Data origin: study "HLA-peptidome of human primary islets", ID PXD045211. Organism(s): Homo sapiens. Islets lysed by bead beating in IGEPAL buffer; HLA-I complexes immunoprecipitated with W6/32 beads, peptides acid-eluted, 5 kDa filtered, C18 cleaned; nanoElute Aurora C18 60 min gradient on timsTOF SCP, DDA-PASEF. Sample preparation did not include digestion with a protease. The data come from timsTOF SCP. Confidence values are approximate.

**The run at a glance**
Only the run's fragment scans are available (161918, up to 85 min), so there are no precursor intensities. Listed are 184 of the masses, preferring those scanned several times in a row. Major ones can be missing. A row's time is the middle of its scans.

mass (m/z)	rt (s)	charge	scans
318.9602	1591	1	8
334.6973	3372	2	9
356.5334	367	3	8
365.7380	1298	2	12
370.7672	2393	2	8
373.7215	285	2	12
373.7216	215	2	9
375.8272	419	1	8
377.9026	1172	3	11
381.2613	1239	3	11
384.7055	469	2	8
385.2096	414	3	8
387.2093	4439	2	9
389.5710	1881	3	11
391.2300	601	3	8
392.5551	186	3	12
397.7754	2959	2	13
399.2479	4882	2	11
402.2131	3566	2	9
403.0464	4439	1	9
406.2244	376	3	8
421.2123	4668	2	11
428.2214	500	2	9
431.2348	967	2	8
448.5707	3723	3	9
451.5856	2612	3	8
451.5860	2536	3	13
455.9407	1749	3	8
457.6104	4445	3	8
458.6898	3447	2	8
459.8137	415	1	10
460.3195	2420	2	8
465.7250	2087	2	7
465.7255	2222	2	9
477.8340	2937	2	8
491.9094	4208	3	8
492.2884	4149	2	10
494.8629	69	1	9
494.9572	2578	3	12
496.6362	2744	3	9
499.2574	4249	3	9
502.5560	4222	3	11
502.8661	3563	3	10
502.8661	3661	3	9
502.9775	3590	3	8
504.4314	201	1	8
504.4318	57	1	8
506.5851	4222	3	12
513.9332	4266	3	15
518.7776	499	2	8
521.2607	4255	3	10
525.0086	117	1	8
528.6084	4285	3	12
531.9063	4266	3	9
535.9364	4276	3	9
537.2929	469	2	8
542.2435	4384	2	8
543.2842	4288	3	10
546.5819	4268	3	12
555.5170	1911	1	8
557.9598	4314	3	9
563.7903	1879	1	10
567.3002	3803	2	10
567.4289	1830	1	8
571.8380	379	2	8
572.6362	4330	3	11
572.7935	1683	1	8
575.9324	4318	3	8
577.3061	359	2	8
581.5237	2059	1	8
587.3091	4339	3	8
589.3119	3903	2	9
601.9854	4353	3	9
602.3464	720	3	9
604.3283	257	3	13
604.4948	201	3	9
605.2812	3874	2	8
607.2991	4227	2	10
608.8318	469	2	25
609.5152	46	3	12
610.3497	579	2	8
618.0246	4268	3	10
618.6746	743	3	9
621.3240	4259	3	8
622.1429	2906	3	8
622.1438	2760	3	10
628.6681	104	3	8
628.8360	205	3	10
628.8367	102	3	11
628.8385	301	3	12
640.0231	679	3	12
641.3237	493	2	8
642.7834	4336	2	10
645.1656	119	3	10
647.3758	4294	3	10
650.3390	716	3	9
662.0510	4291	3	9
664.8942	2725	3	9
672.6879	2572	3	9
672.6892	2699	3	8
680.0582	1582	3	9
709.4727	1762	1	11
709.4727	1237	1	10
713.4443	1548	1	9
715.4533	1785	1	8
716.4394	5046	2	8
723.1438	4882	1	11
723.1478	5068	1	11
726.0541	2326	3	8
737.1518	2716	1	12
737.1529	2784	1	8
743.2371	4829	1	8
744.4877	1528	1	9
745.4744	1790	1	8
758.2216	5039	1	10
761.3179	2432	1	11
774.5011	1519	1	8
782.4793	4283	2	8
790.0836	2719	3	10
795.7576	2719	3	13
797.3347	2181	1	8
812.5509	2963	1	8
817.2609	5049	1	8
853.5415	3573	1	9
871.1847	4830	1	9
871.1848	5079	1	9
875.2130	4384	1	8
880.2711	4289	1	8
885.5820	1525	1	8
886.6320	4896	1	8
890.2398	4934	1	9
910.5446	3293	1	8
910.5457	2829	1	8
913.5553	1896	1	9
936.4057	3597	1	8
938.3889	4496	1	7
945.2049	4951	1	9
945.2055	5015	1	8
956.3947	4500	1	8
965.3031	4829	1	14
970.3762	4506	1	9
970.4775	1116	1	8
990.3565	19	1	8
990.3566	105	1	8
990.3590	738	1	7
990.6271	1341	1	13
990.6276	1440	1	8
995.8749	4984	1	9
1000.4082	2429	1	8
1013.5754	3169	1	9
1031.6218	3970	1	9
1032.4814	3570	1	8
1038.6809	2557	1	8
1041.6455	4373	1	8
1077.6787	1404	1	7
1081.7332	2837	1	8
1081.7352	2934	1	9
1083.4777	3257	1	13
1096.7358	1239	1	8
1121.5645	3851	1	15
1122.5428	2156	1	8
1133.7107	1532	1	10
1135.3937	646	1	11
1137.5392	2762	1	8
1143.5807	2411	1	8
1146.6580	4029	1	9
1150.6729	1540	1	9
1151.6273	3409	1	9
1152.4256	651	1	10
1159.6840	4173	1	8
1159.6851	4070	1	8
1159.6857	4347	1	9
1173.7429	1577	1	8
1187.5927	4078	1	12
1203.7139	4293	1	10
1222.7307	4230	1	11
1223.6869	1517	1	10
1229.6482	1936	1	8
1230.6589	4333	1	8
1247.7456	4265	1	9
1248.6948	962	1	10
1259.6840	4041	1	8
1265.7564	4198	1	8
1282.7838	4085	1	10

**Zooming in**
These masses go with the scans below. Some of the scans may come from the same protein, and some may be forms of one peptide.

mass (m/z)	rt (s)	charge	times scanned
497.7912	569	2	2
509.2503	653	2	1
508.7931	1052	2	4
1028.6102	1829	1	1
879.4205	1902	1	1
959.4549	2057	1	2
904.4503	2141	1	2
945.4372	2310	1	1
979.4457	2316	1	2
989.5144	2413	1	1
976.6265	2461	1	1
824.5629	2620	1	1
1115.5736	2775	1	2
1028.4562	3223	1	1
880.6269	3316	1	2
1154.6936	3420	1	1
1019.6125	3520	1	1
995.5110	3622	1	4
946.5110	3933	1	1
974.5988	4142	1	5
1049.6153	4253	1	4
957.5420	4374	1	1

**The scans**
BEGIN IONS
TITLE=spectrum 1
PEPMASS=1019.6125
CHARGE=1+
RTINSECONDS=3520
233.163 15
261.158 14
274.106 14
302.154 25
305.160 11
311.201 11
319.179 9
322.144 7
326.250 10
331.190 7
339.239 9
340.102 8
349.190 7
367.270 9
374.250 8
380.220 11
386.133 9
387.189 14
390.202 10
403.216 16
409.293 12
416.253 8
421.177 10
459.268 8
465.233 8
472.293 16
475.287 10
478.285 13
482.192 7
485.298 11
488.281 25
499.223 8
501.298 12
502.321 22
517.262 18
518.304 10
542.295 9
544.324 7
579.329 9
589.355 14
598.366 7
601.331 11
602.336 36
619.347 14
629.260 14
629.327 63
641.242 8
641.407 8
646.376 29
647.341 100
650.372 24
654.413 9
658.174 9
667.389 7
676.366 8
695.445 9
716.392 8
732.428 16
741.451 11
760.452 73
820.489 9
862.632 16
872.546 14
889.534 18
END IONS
First choice: FLLGSEIKL (firm, 99%)
Source protein: TBC1 domain family member 8B (TBC1D8B, Q0IIM8)
Identified fragments:
- a2, 233.16
- b2, 261.16
- GSE internal, 274.11
- b3, 374.25
- LGSE internal, 387.19
- y4-NH3, 485.30
- y4, 502.32
- b5, 518.30
- y5, 589.36
- a6, 619.35
- b6-H2O, 629.33
- y6, 646.38
- b6, 647.34
- a7, 732.43
- y7-H2O, 741.45
- b7, 760.45
- y8, 872.55

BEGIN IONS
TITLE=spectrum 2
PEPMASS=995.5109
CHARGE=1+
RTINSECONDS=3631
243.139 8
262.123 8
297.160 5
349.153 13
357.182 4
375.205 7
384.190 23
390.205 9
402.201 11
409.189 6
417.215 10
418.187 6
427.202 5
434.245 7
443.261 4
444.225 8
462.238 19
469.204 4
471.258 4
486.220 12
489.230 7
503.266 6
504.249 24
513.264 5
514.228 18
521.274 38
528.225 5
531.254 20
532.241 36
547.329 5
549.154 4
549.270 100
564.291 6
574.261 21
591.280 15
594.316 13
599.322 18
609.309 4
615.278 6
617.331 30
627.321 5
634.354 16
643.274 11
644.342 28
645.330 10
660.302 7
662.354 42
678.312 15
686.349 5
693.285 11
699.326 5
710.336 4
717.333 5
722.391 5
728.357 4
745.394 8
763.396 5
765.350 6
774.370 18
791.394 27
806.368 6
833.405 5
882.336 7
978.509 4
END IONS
First choice: SLSNFIESV (firm, 99%)
Source protein: RNA-binding protein 12B (RBM12B, Q8IXT5)
Identified fragments:
- IE internal, 243.14
- NF internal, 262.12
- SNF internal, 349.15
- NFI internal, 375.21
- b4-H2O, 384.19
- FIE internal, 390.21
- b4, 402.20
- LSNF internal, 462.24
- NFIE internal, 504.25
- a5, 521.27
- b5-H2O, 531.25
- b5-NH3, 532.24
- b5, 549.27
- y5, 594.32
- a6, 634.35
- b6-H2O, 644.34
- b6-NH3, 645.33
- b6, 662.35
- a7, 763.40
- b7-NH3, 774.37
- b7, 791.39

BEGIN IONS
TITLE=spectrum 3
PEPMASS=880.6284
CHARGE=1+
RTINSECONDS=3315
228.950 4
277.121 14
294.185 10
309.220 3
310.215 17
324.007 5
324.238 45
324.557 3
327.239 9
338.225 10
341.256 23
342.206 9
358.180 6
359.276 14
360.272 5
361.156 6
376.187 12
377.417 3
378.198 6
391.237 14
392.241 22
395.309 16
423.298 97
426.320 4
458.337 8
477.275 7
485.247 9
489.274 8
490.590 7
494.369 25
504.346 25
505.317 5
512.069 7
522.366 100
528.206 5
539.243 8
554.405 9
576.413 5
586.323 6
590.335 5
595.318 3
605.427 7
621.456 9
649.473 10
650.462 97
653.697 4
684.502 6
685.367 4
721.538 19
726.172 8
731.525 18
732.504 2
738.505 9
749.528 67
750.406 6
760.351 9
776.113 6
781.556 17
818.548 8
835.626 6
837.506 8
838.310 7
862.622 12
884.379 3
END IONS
First choice: VPLLVKVI (firm, 99%)
Source protein: Ran-binding protein 6 (RANBP6, O60518)
Identified fragments:
- b3, 310.22
- VKV internal, 327.24
- y3-H2O, 341.26
- a4, 395.31
- b4, 423.30
- y4, 458.34
- a5, 494.37
- b5-H2O, 504.35
- b5, 522.37
- b6, 650.46
- y6, 684.50
- a7, 721.54
- b7-H2O, 731.53
- b7-NH3, 732.50
- b7, 749.53
- y7, 781.56
- p-H2O, 862.62

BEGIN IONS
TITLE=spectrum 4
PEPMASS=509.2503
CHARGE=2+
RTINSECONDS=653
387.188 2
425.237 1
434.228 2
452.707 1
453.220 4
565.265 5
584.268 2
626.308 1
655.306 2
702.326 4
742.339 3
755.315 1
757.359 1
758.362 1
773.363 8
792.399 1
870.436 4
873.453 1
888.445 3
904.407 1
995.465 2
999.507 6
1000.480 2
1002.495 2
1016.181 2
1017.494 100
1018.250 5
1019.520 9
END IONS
First choice: LMAHMASKE (firm, 99%)
Source protein: Glyceraldehyde-3-phosphate dehydrogenase (GAPDH, P04406)
Identified fragments:
- y7 2+, 387.19
- a4, 425.24
- y4, 434.23
- y8 2+, 452.71
- b4, 453.22
- y5, 565.27
- b5, 584.27
- b6, 655.31
- y6, 702.33
- b7, 742.34
- y7, 773.36
- b8, 870.44
- y8, 904.41
- p, 1017.49

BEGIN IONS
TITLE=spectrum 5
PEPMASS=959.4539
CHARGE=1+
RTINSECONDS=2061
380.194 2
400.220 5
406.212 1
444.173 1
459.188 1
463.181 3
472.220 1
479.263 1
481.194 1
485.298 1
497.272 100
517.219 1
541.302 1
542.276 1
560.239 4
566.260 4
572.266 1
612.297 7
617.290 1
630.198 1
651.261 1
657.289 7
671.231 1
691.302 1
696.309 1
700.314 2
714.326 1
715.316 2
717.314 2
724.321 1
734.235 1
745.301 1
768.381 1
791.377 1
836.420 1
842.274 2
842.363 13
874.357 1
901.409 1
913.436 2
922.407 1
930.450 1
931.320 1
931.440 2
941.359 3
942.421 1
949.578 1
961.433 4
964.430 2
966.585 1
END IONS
First choice: FEADPPGQV (firm, 99%)
Source protein: 5-hydroxymethyl-dUMP N-hydrolase (DNPH1, O43598)
Identified fragments:
- PPGQ internal, 380.19
- y4, 400.22
- b4, 463.18
- y5, 497.27
- b5, 560.24
- y6, 612.30
- b6, 657.29
- b7-H2O, 696.31
- b7, 714.33
- b8, 842.36
- p-NH3, 942.42

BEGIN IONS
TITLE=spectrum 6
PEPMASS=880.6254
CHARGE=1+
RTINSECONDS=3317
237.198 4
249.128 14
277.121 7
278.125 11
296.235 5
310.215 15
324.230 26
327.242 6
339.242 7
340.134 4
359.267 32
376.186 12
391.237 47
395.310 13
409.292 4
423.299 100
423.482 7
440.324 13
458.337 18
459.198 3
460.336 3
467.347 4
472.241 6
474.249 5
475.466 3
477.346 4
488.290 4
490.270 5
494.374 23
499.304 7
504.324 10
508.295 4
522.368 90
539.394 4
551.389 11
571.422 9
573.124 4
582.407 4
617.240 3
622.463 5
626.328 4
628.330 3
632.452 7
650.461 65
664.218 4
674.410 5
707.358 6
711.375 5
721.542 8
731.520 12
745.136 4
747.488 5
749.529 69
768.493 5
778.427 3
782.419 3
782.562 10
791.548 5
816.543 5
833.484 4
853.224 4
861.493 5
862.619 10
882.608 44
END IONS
Same precursor as scan 3 and at about the same time. Shared peaks include scan 3's b3, b4, b5, b6, b7 and y4.
First choice: VPLLVKVI (firm, 99%)
Source protein: Ran-binding protein 6 (RANBP6, O60518)
Identified fragments:
- b3, 310.22
- PLL internal, 324.23
- VKV internal, 327.24
- y3, 359.27
- a4, 395.31
- b4, 423.30
- y4-H2O, 440.32
- y4, 458.34
- a5, 494.37
- b5, 522.37
- PLLVK internal, 551.39
- y5, 571.42
- a6, 622.46
- b6-H2O, 632.45
- b6, 650.46
- a7, 721.54
- b7-H2O, 731.52
- b7, 749.53
- p-H2O, 862.62

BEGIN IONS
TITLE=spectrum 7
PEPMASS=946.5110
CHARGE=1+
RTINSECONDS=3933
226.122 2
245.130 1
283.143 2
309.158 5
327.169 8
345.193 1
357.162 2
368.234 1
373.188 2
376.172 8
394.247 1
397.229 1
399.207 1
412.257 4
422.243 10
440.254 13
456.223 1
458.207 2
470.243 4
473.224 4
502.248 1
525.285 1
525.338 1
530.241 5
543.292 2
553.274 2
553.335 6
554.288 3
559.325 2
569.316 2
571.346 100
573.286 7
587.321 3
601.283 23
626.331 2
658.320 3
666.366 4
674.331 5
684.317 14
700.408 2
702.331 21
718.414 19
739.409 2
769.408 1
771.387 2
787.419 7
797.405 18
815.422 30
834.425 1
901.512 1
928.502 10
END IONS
First choice: MPFPGATII (firm, 99%)
Source protein: Prospero homeobox protein 1 (PROX1, Q92786)
Identified fragments:
- PGA internal, 226.12
- PF internal, 245.13
- PGAT internal, 327.17
- FPGA internal, 373.19
- b3, 376.17
- PFPG internal, 399.21
- PGATI internal, 440.25
- PFPGA internal, 470.24
- b4, 473.22
- a5, 502.25
- b5, 530.24
- y6-H2O, 553.34
- y6, 571.35
- a6, 573.29
- b6, 601.28
- a7, 674.33
- b7-H2O, 684.32
- y7-H2O, 700.41
- b7, 702.33
- y7, 718.41
- a8, 787.42
- b8-H2O, 797.41
- b8, 815.42
- p-H2O, 928.50

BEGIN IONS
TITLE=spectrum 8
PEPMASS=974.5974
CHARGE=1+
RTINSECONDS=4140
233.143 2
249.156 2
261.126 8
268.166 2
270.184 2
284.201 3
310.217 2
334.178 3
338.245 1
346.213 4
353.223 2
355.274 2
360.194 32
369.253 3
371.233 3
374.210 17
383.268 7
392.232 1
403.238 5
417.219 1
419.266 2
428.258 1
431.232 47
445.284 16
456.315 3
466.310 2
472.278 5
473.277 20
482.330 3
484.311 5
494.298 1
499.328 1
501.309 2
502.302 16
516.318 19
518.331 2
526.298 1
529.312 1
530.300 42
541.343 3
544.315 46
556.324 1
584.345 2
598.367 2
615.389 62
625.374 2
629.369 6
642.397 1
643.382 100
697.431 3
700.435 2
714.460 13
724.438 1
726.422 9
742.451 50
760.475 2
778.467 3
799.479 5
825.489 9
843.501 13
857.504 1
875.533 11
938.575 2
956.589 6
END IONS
First choice: VPYIGIVTI (firm, 99%)
Source protein: Signal peptidase complex catalytic subunit SEC11A (SEC11A, P67812)
Identified fragments:
- PY internal, 261.13
- GIV internal, 270.18
- IGI internal, 284.20
- YIG internal, 334.18
- b3, 360.19
- GIVT internal, 371.23
- PYI internal, 374.21
- IGIV internal, 383.27
- PYIG internal, 431.23
- a4, 445.28
- b4, 473.28
- y5-H2O, 484.31
- a5, 502.30
- b5, 530.30
- PYIGI internal, 544.32
- a6, 615.39
- b6-H2O, 625.37
- b6, 643.38
- a7, 714.46
- b7-H2O, 724.44
- b7, 742.45
- y7-H2O, 760.48
- y7, 778.47
- b8-H2O, 825.49
- b8, 843.50
- y8-H2O, 857.50
- y8, 875.53
- p-H2O, 956.59

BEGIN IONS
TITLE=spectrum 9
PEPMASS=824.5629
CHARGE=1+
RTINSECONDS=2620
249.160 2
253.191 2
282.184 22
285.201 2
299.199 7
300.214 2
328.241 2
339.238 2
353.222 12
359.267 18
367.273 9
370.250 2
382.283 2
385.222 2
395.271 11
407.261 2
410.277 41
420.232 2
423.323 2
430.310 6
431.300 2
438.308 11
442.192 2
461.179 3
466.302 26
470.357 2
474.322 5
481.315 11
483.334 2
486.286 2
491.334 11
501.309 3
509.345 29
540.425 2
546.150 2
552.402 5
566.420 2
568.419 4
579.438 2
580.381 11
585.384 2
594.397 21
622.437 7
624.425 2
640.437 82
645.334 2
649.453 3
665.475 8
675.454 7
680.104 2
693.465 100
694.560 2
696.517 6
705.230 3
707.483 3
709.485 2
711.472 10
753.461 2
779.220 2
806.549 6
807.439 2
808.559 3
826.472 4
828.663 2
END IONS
First choice: LAPLAKVI (good, 95%)
Source protein: Glyceraldehyde-3-phosphate dehydrogenase (GAPDH, P04406) (or a close relative)
Identified fragments:
- b3, 282.18
- APLA internal, 353.22
- y3, 359.27
- a4, 367.27
- b4, 395.27
- PLAK internal, 410.28
- y4, 430.31
- a5, 438.31
- b5, 466.30
- PLAKV internal, 509.35
- b6, 594.40
- y6, 640.44
- a7, 665.48
- b7-H2O, 675.45
- b7, 693.47
- y7, 711.47
- p-H2O, 806.55

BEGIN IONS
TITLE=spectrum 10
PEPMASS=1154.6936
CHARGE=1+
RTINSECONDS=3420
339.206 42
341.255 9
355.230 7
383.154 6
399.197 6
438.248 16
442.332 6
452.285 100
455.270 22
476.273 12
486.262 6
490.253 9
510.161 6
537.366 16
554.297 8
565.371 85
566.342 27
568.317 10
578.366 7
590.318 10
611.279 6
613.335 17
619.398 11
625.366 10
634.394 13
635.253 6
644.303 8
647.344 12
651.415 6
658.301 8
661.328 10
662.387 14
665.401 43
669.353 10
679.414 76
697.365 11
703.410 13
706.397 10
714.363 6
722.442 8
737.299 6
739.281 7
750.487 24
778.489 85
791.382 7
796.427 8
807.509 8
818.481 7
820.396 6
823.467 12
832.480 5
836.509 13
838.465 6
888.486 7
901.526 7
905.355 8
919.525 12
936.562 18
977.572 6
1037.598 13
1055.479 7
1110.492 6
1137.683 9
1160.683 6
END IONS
First choice: IPIQINVGTTV (firm, 98%)
Source protein: Large proline-rich protein BAG6 (BAG6, P46379)
Identified fragments:
- PIQ internal, 339.21
- IQI internal, 355.23
- b4, 452.29
- QINV internal, 455.27
- y5, 476.27
- b5, 565.37
- y6, 590.32
- a6, 651.42
- b6-NH3, 662.39
- PIQINV internal, 665.40
- b6, 679.41
- y7, 703.41
- a7, 750.49
- b7, 778.49
- b8-NH3, 818.48
- b9-NH3, 919.53
- b9, 936.56
- b10, 1037.60
- p-NH3, 1137.68

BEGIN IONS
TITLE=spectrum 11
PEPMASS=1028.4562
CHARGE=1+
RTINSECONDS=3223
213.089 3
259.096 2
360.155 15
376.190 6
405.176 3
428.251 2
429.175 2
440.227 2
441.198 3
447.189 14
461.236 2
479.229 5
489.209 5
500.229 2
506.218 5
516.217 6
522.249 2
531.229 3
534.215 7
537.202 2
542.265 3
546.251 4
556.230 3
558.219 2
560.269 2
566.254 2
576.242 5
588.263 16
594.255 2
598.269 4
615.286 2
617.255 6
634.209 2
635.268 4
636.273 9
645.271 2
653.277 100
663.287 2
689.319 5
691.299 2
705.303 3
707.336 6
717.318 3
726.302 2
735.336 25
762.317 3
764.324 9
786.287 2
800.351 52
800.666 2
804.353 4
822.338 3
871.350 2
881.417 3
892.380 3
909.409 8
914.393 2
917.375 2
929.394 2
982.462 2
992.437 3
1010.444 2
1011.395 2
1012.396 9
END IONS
First choice: VEFPDFSST (firm, 99%)
Source protein: Zinc finger and BTB domain-containing protein 43 (ZBTB43, O43298)
Identified fragments:
- PD internal, 213.09
- FPD internal, 360.16
- b3, 376.19
- y4, 441.20
- PDFS internal, 447.19
- PDFSS internal, 534.22
- y5, 556.23
- a5, 560.27
- b5, 588.26
- y6-H2O, 635.27
- y6, 653.28
- a6, 707.34
- b6-H2O, 717.32
- b6, 735.34
- y7, 800.35
- b7-H2O, 804.35
- a8, 881.42
- b8, 909.41
- y8, 929.39
- p-H2O, 1010.44

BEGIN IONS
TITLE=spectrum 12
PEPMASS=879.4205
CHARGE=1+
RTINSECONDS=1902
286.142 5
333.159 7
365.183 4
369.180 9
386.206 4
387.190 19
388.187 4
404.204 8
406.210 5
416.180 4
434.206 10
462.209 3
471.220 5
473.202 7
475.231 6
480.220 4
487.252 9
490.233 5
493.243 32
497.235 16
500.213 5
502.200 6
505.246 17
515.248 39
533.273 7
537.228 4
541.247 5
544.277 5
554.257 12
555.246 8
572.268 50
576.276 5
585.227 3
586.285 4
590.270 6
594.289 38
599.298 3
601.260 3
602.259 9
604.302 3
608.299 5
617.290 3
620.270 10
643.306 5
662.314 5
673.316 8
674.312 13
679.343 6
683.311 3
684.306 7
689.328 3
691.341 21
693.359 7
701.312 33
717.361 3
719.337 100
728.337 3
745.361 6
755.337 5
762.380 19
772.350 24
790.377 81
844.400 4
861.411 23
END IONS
First choice: GEVTQGFAA (firm, 99%)
Source protein: Thioredoxin reductase 1, cytoplasmic (TXNRD1, Q16881) (or a close relative)
Identified fragments:
- b3, 286.14
- QGF internal, 333.16
- y4, 365.18
- b4-H2O, 369.18
- VTQG internal, 386.21
- b4, 387.19
- b4 M+1, 388.19
- TQGF internal, 434.21
- a5, 487.25
- y5, 493.24
- b5-H2O, 497.24
- b5, 515.25
- a6, 544.28
- b6-H2O, 554.26
- b6-NH3, 555.25
- b6, 572.27
- y6-H2O, 576.28
- y6, 594.29
- a7, 691.34
- y7, 693.36
- b7, 719.34
- a8, 762.38
- b8, 790.38
- p-H2O, 861.41

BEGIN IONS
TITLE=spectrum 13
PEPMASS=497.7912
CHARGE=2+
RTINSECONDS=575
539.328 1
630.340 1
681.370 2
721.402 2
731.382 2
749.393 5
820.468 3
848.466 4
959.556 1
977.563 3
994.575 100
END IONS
First choice: RLYAGSTVK (good, 90%)
Source protein: Thioredoxin reductase 1, cytoplasmic (TXNRD1, Q16881)
Identified fragments:
- b6-H2O, 630.34
- a7, 721.40
- b7-H2O, 731.38
- b7, 749.39
- y8-H2O, 820.47
- b8, 848.47
- p, 994.58

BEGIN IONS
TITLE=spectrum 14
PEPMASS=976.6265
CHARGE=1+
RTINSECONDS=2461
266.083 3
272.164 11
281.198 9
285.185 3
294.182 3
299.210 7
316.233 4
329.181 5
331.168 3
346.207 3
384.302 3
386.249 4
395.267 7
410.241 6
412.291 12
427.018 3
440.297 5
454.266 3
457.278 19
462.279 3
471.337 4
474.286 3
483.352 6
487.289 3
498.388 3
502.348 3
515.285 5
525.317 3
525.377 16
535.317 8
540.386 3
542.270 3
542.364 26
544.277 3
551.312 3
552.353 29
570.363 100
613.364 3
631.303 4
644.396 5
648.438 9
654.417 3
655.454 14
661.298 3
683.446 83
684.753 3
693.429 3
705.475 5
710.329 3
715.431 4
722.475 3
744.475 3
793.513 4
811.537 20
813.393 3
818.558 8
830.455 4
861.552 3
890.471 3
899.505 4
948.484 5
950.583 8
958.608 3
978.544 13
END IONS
First choice: SAIGKILKF (firm, 99%)
Source protein: Ran-binding protein 6 (RANBP6, O60518)
Identified fragments:
- b3, 272.16
- y2, 294.18
- IGK internal, 299.21
- b4, 329.18
- IGKI internal, 412.29
- b5, 457.28
- y4-H2O, 502.35
- a6, 542.36
- b6-H2O, 552.35
- b6, 570.36
- y5, 648.44
- a7, 655.45
- b7, 683.45
- y6, 705.48
- b8-H2O, 793.51
- b8, 811.54
- y7, 818.56
- p-H2O, 958.61

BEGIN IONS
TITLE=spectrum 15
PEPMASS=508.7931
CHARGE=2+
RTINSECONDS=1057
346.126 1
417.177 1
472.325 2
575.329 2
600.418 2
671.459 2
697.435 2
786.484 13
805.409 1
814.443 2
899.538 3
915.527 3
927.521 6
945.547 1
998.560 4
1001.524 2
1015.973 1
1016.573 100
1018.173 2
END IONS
First choice: TEDAKRLIA (firm, 99%)
Source protein: E3 ubiquitin-protein ligase RNF213 (RNF213, Q63HN8)
Identified fragments:
- b3, 346.13
- y4, 472.33
- y5, 600.42
- y6, 671.46
- y7, 786.48
- b7, 814.44
- a8, 899.54
- y8, 915.53
- b8, 927.52
- p, 1016.57

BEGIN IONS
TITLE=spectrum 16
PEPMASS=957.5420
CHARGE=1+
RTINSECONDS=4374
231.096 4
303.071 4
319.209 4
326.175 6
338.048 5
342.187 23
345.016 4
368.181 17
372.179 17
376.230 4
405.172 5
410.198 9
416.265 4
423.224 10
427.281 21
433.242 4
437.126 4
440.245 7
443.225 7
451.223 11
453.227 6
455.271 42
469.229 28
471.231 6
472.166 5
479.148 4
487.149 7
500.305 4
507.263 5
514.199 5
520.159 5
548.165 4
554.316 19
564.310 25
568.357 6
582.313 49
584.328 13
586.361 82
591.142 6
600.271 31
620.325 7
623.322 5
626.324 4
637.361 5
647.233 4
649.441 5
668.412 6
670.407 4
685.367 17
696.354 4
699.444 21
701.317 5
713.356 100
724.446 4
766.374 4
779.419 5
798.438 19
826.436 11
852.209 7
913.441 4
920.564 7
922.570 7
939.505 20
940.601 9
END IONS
First choice: EELPLMLL (good, 95%)
Source protein: E3 ubiquitin-protein ligase RNF213 (RNF213, Q63HN8)
Identified fragments:
- a2, 231.10
- PLM internal, 342.19
- b3, 372.18
- y3, 376.23
- b4-H2O, 451.22
- LPLM internal, 455.27
- b4, 469.23
- a5, 554.32
- b5-H2O, 564.31
- b5, 582.31
- y5, 586.36
- a6, 685.37
- y6, 699.44
- b6, 713.36
- a7, 798.44
- b7, 826.44
- p-H2O, 939.51

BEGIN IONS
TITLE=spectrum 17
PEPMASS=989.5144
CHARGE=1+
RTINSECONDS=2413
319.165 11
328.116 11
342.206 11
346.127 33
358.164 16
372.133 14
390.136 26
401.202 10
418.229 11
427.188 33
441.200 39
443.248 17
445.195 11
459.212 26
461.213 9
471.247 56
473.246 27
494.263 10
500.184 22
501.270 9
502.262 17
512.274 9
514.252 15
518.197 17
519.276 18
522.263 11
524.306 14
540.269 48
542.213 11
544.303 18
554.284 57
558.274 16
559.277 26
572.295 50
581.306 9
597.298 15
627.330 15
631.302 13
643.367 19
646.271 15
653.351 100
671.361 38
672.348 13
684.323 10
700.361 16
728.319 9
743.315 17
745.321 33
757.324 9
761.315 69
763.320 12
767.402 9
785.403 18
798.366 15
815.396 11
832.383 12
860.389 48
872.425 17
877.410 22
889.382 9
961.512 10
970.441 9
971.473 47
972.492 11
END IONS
First choice: ILDETVNSV (firm, 99%)
Source protein: Ran-binding protein 6 (RANBP6, O60518)
Identified fragments:
- y3, 319.17
- DET-H2O internal, 328.12
- b3, 342.21
- DET internal, 346.13
- LDE internal, 358.16
- y4-NH3, 401.20
- y4, 418.23
- a4, 443.25
- DETV internal, 445.20
- LDET internal, 459.21
- b4, 471.25
- y5-H2O, 501.27
- y5-NH3, 502.26
- y5, 519.28
- a5, 544.30
- b5-H2O, 554.28
- b5, 572.30
- y6-NH3, 631.30
- a6, 643.37
- b6-H2O, 653.35
- b6, 671.36
- y7-H2O, 745.32
- b7-H2O, 767.40
- b7, 785.40
- b8, 872.43
- p-NH3, 972.49

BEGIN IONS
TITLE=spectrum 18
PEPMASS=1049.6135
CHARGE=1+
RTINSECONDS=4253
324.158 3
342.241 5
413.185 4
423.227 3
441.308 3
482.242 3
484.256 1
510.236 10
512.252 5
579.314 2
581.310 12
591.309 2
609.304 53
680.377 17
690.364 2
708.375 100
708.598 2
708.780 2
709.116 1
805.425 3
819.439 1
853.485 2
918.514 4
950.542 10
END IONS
First choice: VPPEWVPII (firm, 99%)
Source protein: Large proline-rich protein BAG6 (BAG6, P46379)
Identified fragments:
- PPE internal, 324.16
- y3, 342.24
- PEW internal, 413.19
- b4, 423.23
- y4, 441.31
- PPEW internal, 510.24
- PEWV internal, 512.25
- a5, 581.31
- b5, 609.30
- a6, 680.38
- b6-H2O, 690.36
- b6, 708.38
- b7, 805.43
- y7, 853.49
- b8, 918.51
- y8, 950.54

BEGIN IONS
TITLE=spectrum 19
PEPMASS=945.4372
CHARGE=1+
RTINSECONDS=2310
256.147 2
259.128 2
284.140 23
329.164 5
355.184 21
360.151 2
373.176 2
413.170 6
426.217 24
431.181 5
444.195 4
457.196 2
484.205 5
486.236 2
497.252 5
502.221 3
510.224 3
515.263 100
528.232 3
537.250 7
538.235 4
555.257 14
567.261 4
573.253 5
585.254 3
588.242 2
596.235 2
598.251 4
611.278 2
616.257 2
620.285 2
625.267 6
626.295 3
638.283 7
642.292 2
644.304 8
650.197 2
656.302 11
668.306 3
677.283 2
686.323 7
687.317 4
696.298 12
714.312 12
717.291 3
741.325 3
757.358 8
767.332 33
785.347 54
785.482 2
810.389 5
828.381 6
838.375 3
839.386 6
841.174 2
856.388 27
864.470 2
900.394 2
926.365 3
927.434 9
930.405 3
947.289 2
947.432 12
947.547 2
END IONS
First choice: AETEPWAAA (firm, 99%)
Source protein: Large proline-rich protein BAG6 (BAG6, P46379)
Identified fragments:
- PW-CO internal, 256.15
- PW internal, 284.14
- WAA internal, 329.16
- PWA internal, 355.18
- b4-H2O, 413.17
- PWAA internal, 426.22
- b4, 431.18
- ETEP internal, 457.20
- b5-H2O, 510.22
- y5, 515.26
- b5, 528.23
- y6-H2O, 626.30
- y6, 644.30
- a6, 686.32
- a6 M+1, 687.32
- b6-H2O, 696.30
- b6, 714.31
- a7, 757.36
- b7-H2O, 767.33
- b7, 785.35
- a8, 828.38
- b8-H2O, 838.38
- b8, 856.39

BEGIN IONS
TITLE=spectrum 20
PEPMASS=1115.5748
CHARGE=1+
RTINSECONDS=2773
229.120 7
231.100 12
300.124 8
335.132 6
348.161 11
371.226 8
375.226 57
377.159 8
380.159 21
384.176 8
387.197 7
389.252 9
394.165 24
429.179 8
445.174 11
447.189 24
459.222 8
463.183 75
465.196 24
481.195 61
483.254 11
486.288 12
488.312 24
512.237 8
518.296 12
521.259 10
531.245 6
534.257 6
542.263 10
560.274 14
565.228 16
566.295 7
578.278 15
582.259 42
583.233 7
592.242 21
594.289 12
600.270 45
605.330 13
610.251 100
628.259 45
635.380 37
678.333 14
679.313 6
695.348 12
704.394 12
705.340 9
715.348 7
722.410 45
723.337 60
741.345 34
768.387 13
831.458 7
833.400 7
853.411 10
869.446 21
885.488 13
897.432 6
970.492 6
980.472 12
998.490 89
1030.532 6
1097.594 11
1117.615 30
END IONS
First choice: TEYSFLKEV (firm, 99%)
Source protein: E3 ubiquitin-protein ligase RNF213 (RNF213, Q63HN8)
Identified fragments:
- y2-H2O, 229.12
- b2, 231.10
- LKE internal, 371.23
- y3, 375.23
- FLK internal, 389.25
- b3, 394.17
- b4-H2O, 463.18
- b4, 481.20
- y4, 488.31
- FLKE internal, 518.30
- a5, 600.27
- b5-H2O, 610.25
- b5, 628.26
- y5, 635.38
- y6-H2O, 704.39
- y6, 722.41
- b6-H2O, 723.34
- b6, 741.35
- b7, 869.45
- y7, 885.49
- a8, 970.49
- b8-H2O, 980.47
- b8, 998.49

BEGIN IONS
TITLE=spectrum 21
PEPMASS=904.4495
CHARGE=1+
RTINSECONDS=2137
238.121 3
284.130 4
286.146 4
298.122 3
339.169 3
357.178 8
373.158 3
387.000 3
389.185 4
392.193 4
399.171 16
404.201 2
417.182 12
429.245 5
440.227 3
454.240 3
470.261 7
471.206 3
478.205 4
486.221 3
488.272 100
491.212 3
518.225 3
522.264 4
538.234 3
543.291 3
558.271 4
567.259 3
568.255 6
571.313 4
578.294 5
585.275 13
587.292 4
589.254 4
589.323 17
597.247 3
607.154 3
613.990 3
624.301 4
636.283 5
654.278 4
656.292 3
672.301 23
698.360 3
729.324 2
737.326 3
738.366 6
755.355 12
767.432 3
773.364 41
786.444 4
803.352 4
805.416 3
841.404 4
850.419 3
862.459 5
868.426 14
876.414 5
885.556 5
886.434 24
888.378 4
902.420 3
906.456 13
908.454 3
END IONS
First choice: MPSTPASTI (firm, 99%)
Source protein: Centrosomal protein of 170 kDa protein B (CEP170B, Q9Y4F5)
Identified fragments:
- PST internal, 286.15
- STPA internal, 357.18
- a4, 389.19
- b4-H2O, 399.17
- b4, 417.18
- y5-H2O, 470.26
- y5, 488.27
- b6-H2O, 567.26
- y6-H2O, 571.31
- b6, 585.28
- y6, 589.32
- b7, 672.30
- b8-H2O, 755.36
- b8, 773.36
- p-H2O, 886.43

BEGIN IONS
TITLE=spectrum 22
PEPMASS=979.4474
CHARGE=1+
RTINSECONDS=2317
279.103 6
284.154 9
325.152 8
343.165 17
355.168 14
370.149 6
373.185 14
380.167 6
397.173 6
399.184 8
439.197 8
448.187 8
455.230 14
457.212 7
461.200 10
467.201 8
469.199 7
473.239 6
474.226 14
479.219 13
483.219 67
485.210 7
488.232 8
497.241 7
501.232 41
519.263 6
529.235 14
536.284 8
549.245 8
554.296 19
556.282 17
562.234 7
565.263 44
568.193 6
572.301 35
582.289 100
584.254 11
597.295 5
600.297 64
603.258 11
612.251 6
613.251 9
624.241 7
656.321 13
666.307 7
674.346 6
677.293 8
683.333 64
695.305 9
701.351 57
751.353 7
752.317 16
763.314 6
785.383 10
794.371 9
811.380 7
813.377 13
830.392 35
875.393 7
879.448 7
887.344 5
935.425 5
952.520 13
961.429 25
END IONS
First choice: NLDGTVTEM (good, 85%) / EKDQVTEM (speculative, 10%)
Source protein: E3 ubiquitin-protein ligase RNF213 (RNF213, Q63HN8)
Identified fragments, assuming the first:
- y2, 279.10
- b3, 343.17
- a5, 473.24
- y4, 479.22
- b5-H2O, 483.22
- b5, 501.23
- a6, 572.30
- b6-H2O, 582.29
- b6, 600.30
- b7-H2O, 683.33
- b7, 701.35
- y7, 752.32
- b8, 830.39
- p-H2O, 961.43

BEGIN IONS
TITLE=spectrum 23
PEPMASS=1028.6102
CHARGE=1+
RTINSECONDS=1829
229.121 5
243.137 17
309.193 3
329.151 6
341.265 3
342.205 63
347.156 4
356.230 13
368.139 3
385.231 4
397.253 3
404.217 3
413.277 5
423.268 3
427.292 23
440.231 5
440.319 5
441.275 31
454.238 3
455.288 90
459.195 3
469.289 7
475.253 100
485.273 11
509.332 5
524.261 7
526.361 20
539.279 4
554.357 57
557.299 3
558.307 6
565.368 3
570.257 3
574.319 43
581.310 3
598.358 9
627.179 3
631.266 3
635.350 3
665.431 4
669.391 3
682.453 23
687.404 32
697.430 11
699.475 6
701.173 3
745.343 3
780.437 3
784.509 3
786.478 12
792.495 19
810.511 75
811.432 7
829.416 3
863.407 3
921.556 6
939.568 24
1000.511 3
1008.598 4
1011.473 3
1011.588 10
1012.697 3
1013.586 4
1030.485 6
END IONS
First choice: LEVLVKQEA (firm, 99%)
Source protein: Pre-mRNA-processing factor 40 homolog B (PRPF40B, Q6NWY9)
Identified fragments:
- EV internal, 229.12
- b2, 243.14
- y3-H2O, 329.15
- b3, 342.21
- y3, 347.16
- VKQ internal, 356.23
- a4, 427.29
- VLVK internal, 440.32
- EVLV internal, 441.28
- b4, 455.29
- y4, 475.25
- VKQE internal, 485.27
- a5, 526.36
- b5, 554.36
- y5-NH3, 557.30
- y5, 574.32
- b6-NH3, 665.43
- y6-H2O, 669.39
- b6, 682.45
- y6, 687.40
- y7, 786.48
- b7-H2O, 792.50
- b7, 810.51
- b8-H2O, 921.56
- b8, 939.57
- p-NH3, 1011.59

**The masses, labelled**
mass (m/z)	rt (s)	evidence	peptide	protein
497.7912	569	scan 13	RLYAGSTVK	TXNRD1
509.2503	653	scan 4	LMAHMASKE	GAPDH
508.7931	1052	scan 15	TEDAKRLIA	RNF213
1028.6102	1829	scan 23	LEVLVKQEA	PRPF40B
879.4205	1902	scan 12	GEVTQGFAA	TXNRD1 (or a close relative)
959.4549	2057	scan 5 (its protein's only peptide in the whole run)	FEADPPGQV	DNPH1 (rests on one peptide)
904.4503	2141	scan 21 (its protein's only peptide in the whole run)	MPSTPASTI	CEP170B (rests on one peptide)
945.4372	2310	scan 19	AETEPWAAA	BAG6
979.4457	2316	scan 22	NLDGTVTEM	RNF213
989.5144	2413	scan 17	ILDETVNSV	RANBP6
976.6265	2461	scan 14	SAIGKILKF	RANBP6
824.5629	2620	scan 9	LAPLAKVI	GAPDH (or a close relative)
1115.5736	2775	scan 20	TEYSFLKEV	RNF213
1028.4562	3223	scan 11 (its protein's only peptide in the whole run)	VEFPDFSST	ZBTB43 (rests on one peptide)
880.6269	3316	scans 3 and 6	VPLLVKVI	RANBP6
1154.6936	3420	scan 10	IPIQINVGTTV	BAG6
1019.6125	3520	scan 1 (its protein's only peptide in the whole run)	FLLGSEIKL	TBC1D8B (rests on one peptide)
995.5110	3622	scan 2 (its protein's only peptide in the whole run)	SLSNFIESV	RBM12B (rests on one peptide)
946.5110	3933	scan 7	MPFPGATII	PROX1
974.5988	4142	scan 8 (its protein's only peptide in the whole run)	VPYIGIVTI	SEC11A (rests on one peptide)
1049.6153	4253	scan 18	VPPEWVPII	BAG6
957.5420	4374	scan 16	EELPLMLL	RNF213

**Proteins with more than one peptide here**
- Scans 3, 6, 14 and 17: 3 peptides of Ran-binding protein 6 (RANBP6, O60518). These scans cover residues 404-412, 956-963 and 982-990 of its 1105 residues.
- Scans 4 and 9: 2 peptides of Glyceraldehyde-3-phosphate dehydrogenase (GAPDH, P04406). These scans cover residues 157-164 and 327-335 of its 335 residues. 1 of the peptides could also come from a close relative.
- Scans 10, 18 and 19: 3 peptides of Large proline-rich protein BAG6 (BAG6, P46379). These scans cover residues 375-385 and 1005-1022 of its 1132 residues.
- Scans 12 and 13: 2 peptides of Thioredoxin reductase 1, cytoplasmic (TXNRD1, Q16881). These scans cover residues 506-514 and 596-604 of its 649 residues. 1 of the peptides could also come from a close relative.
- Scans 15, 16, 20 and 22: 4 peptides of E3 ubiquitin-protein ligase RNF213 (RNF213, Q63HN8). These scans cover residues 1075-1083, 1762-1769, 3354-3362 and 4438-4446 of its 5207 residues.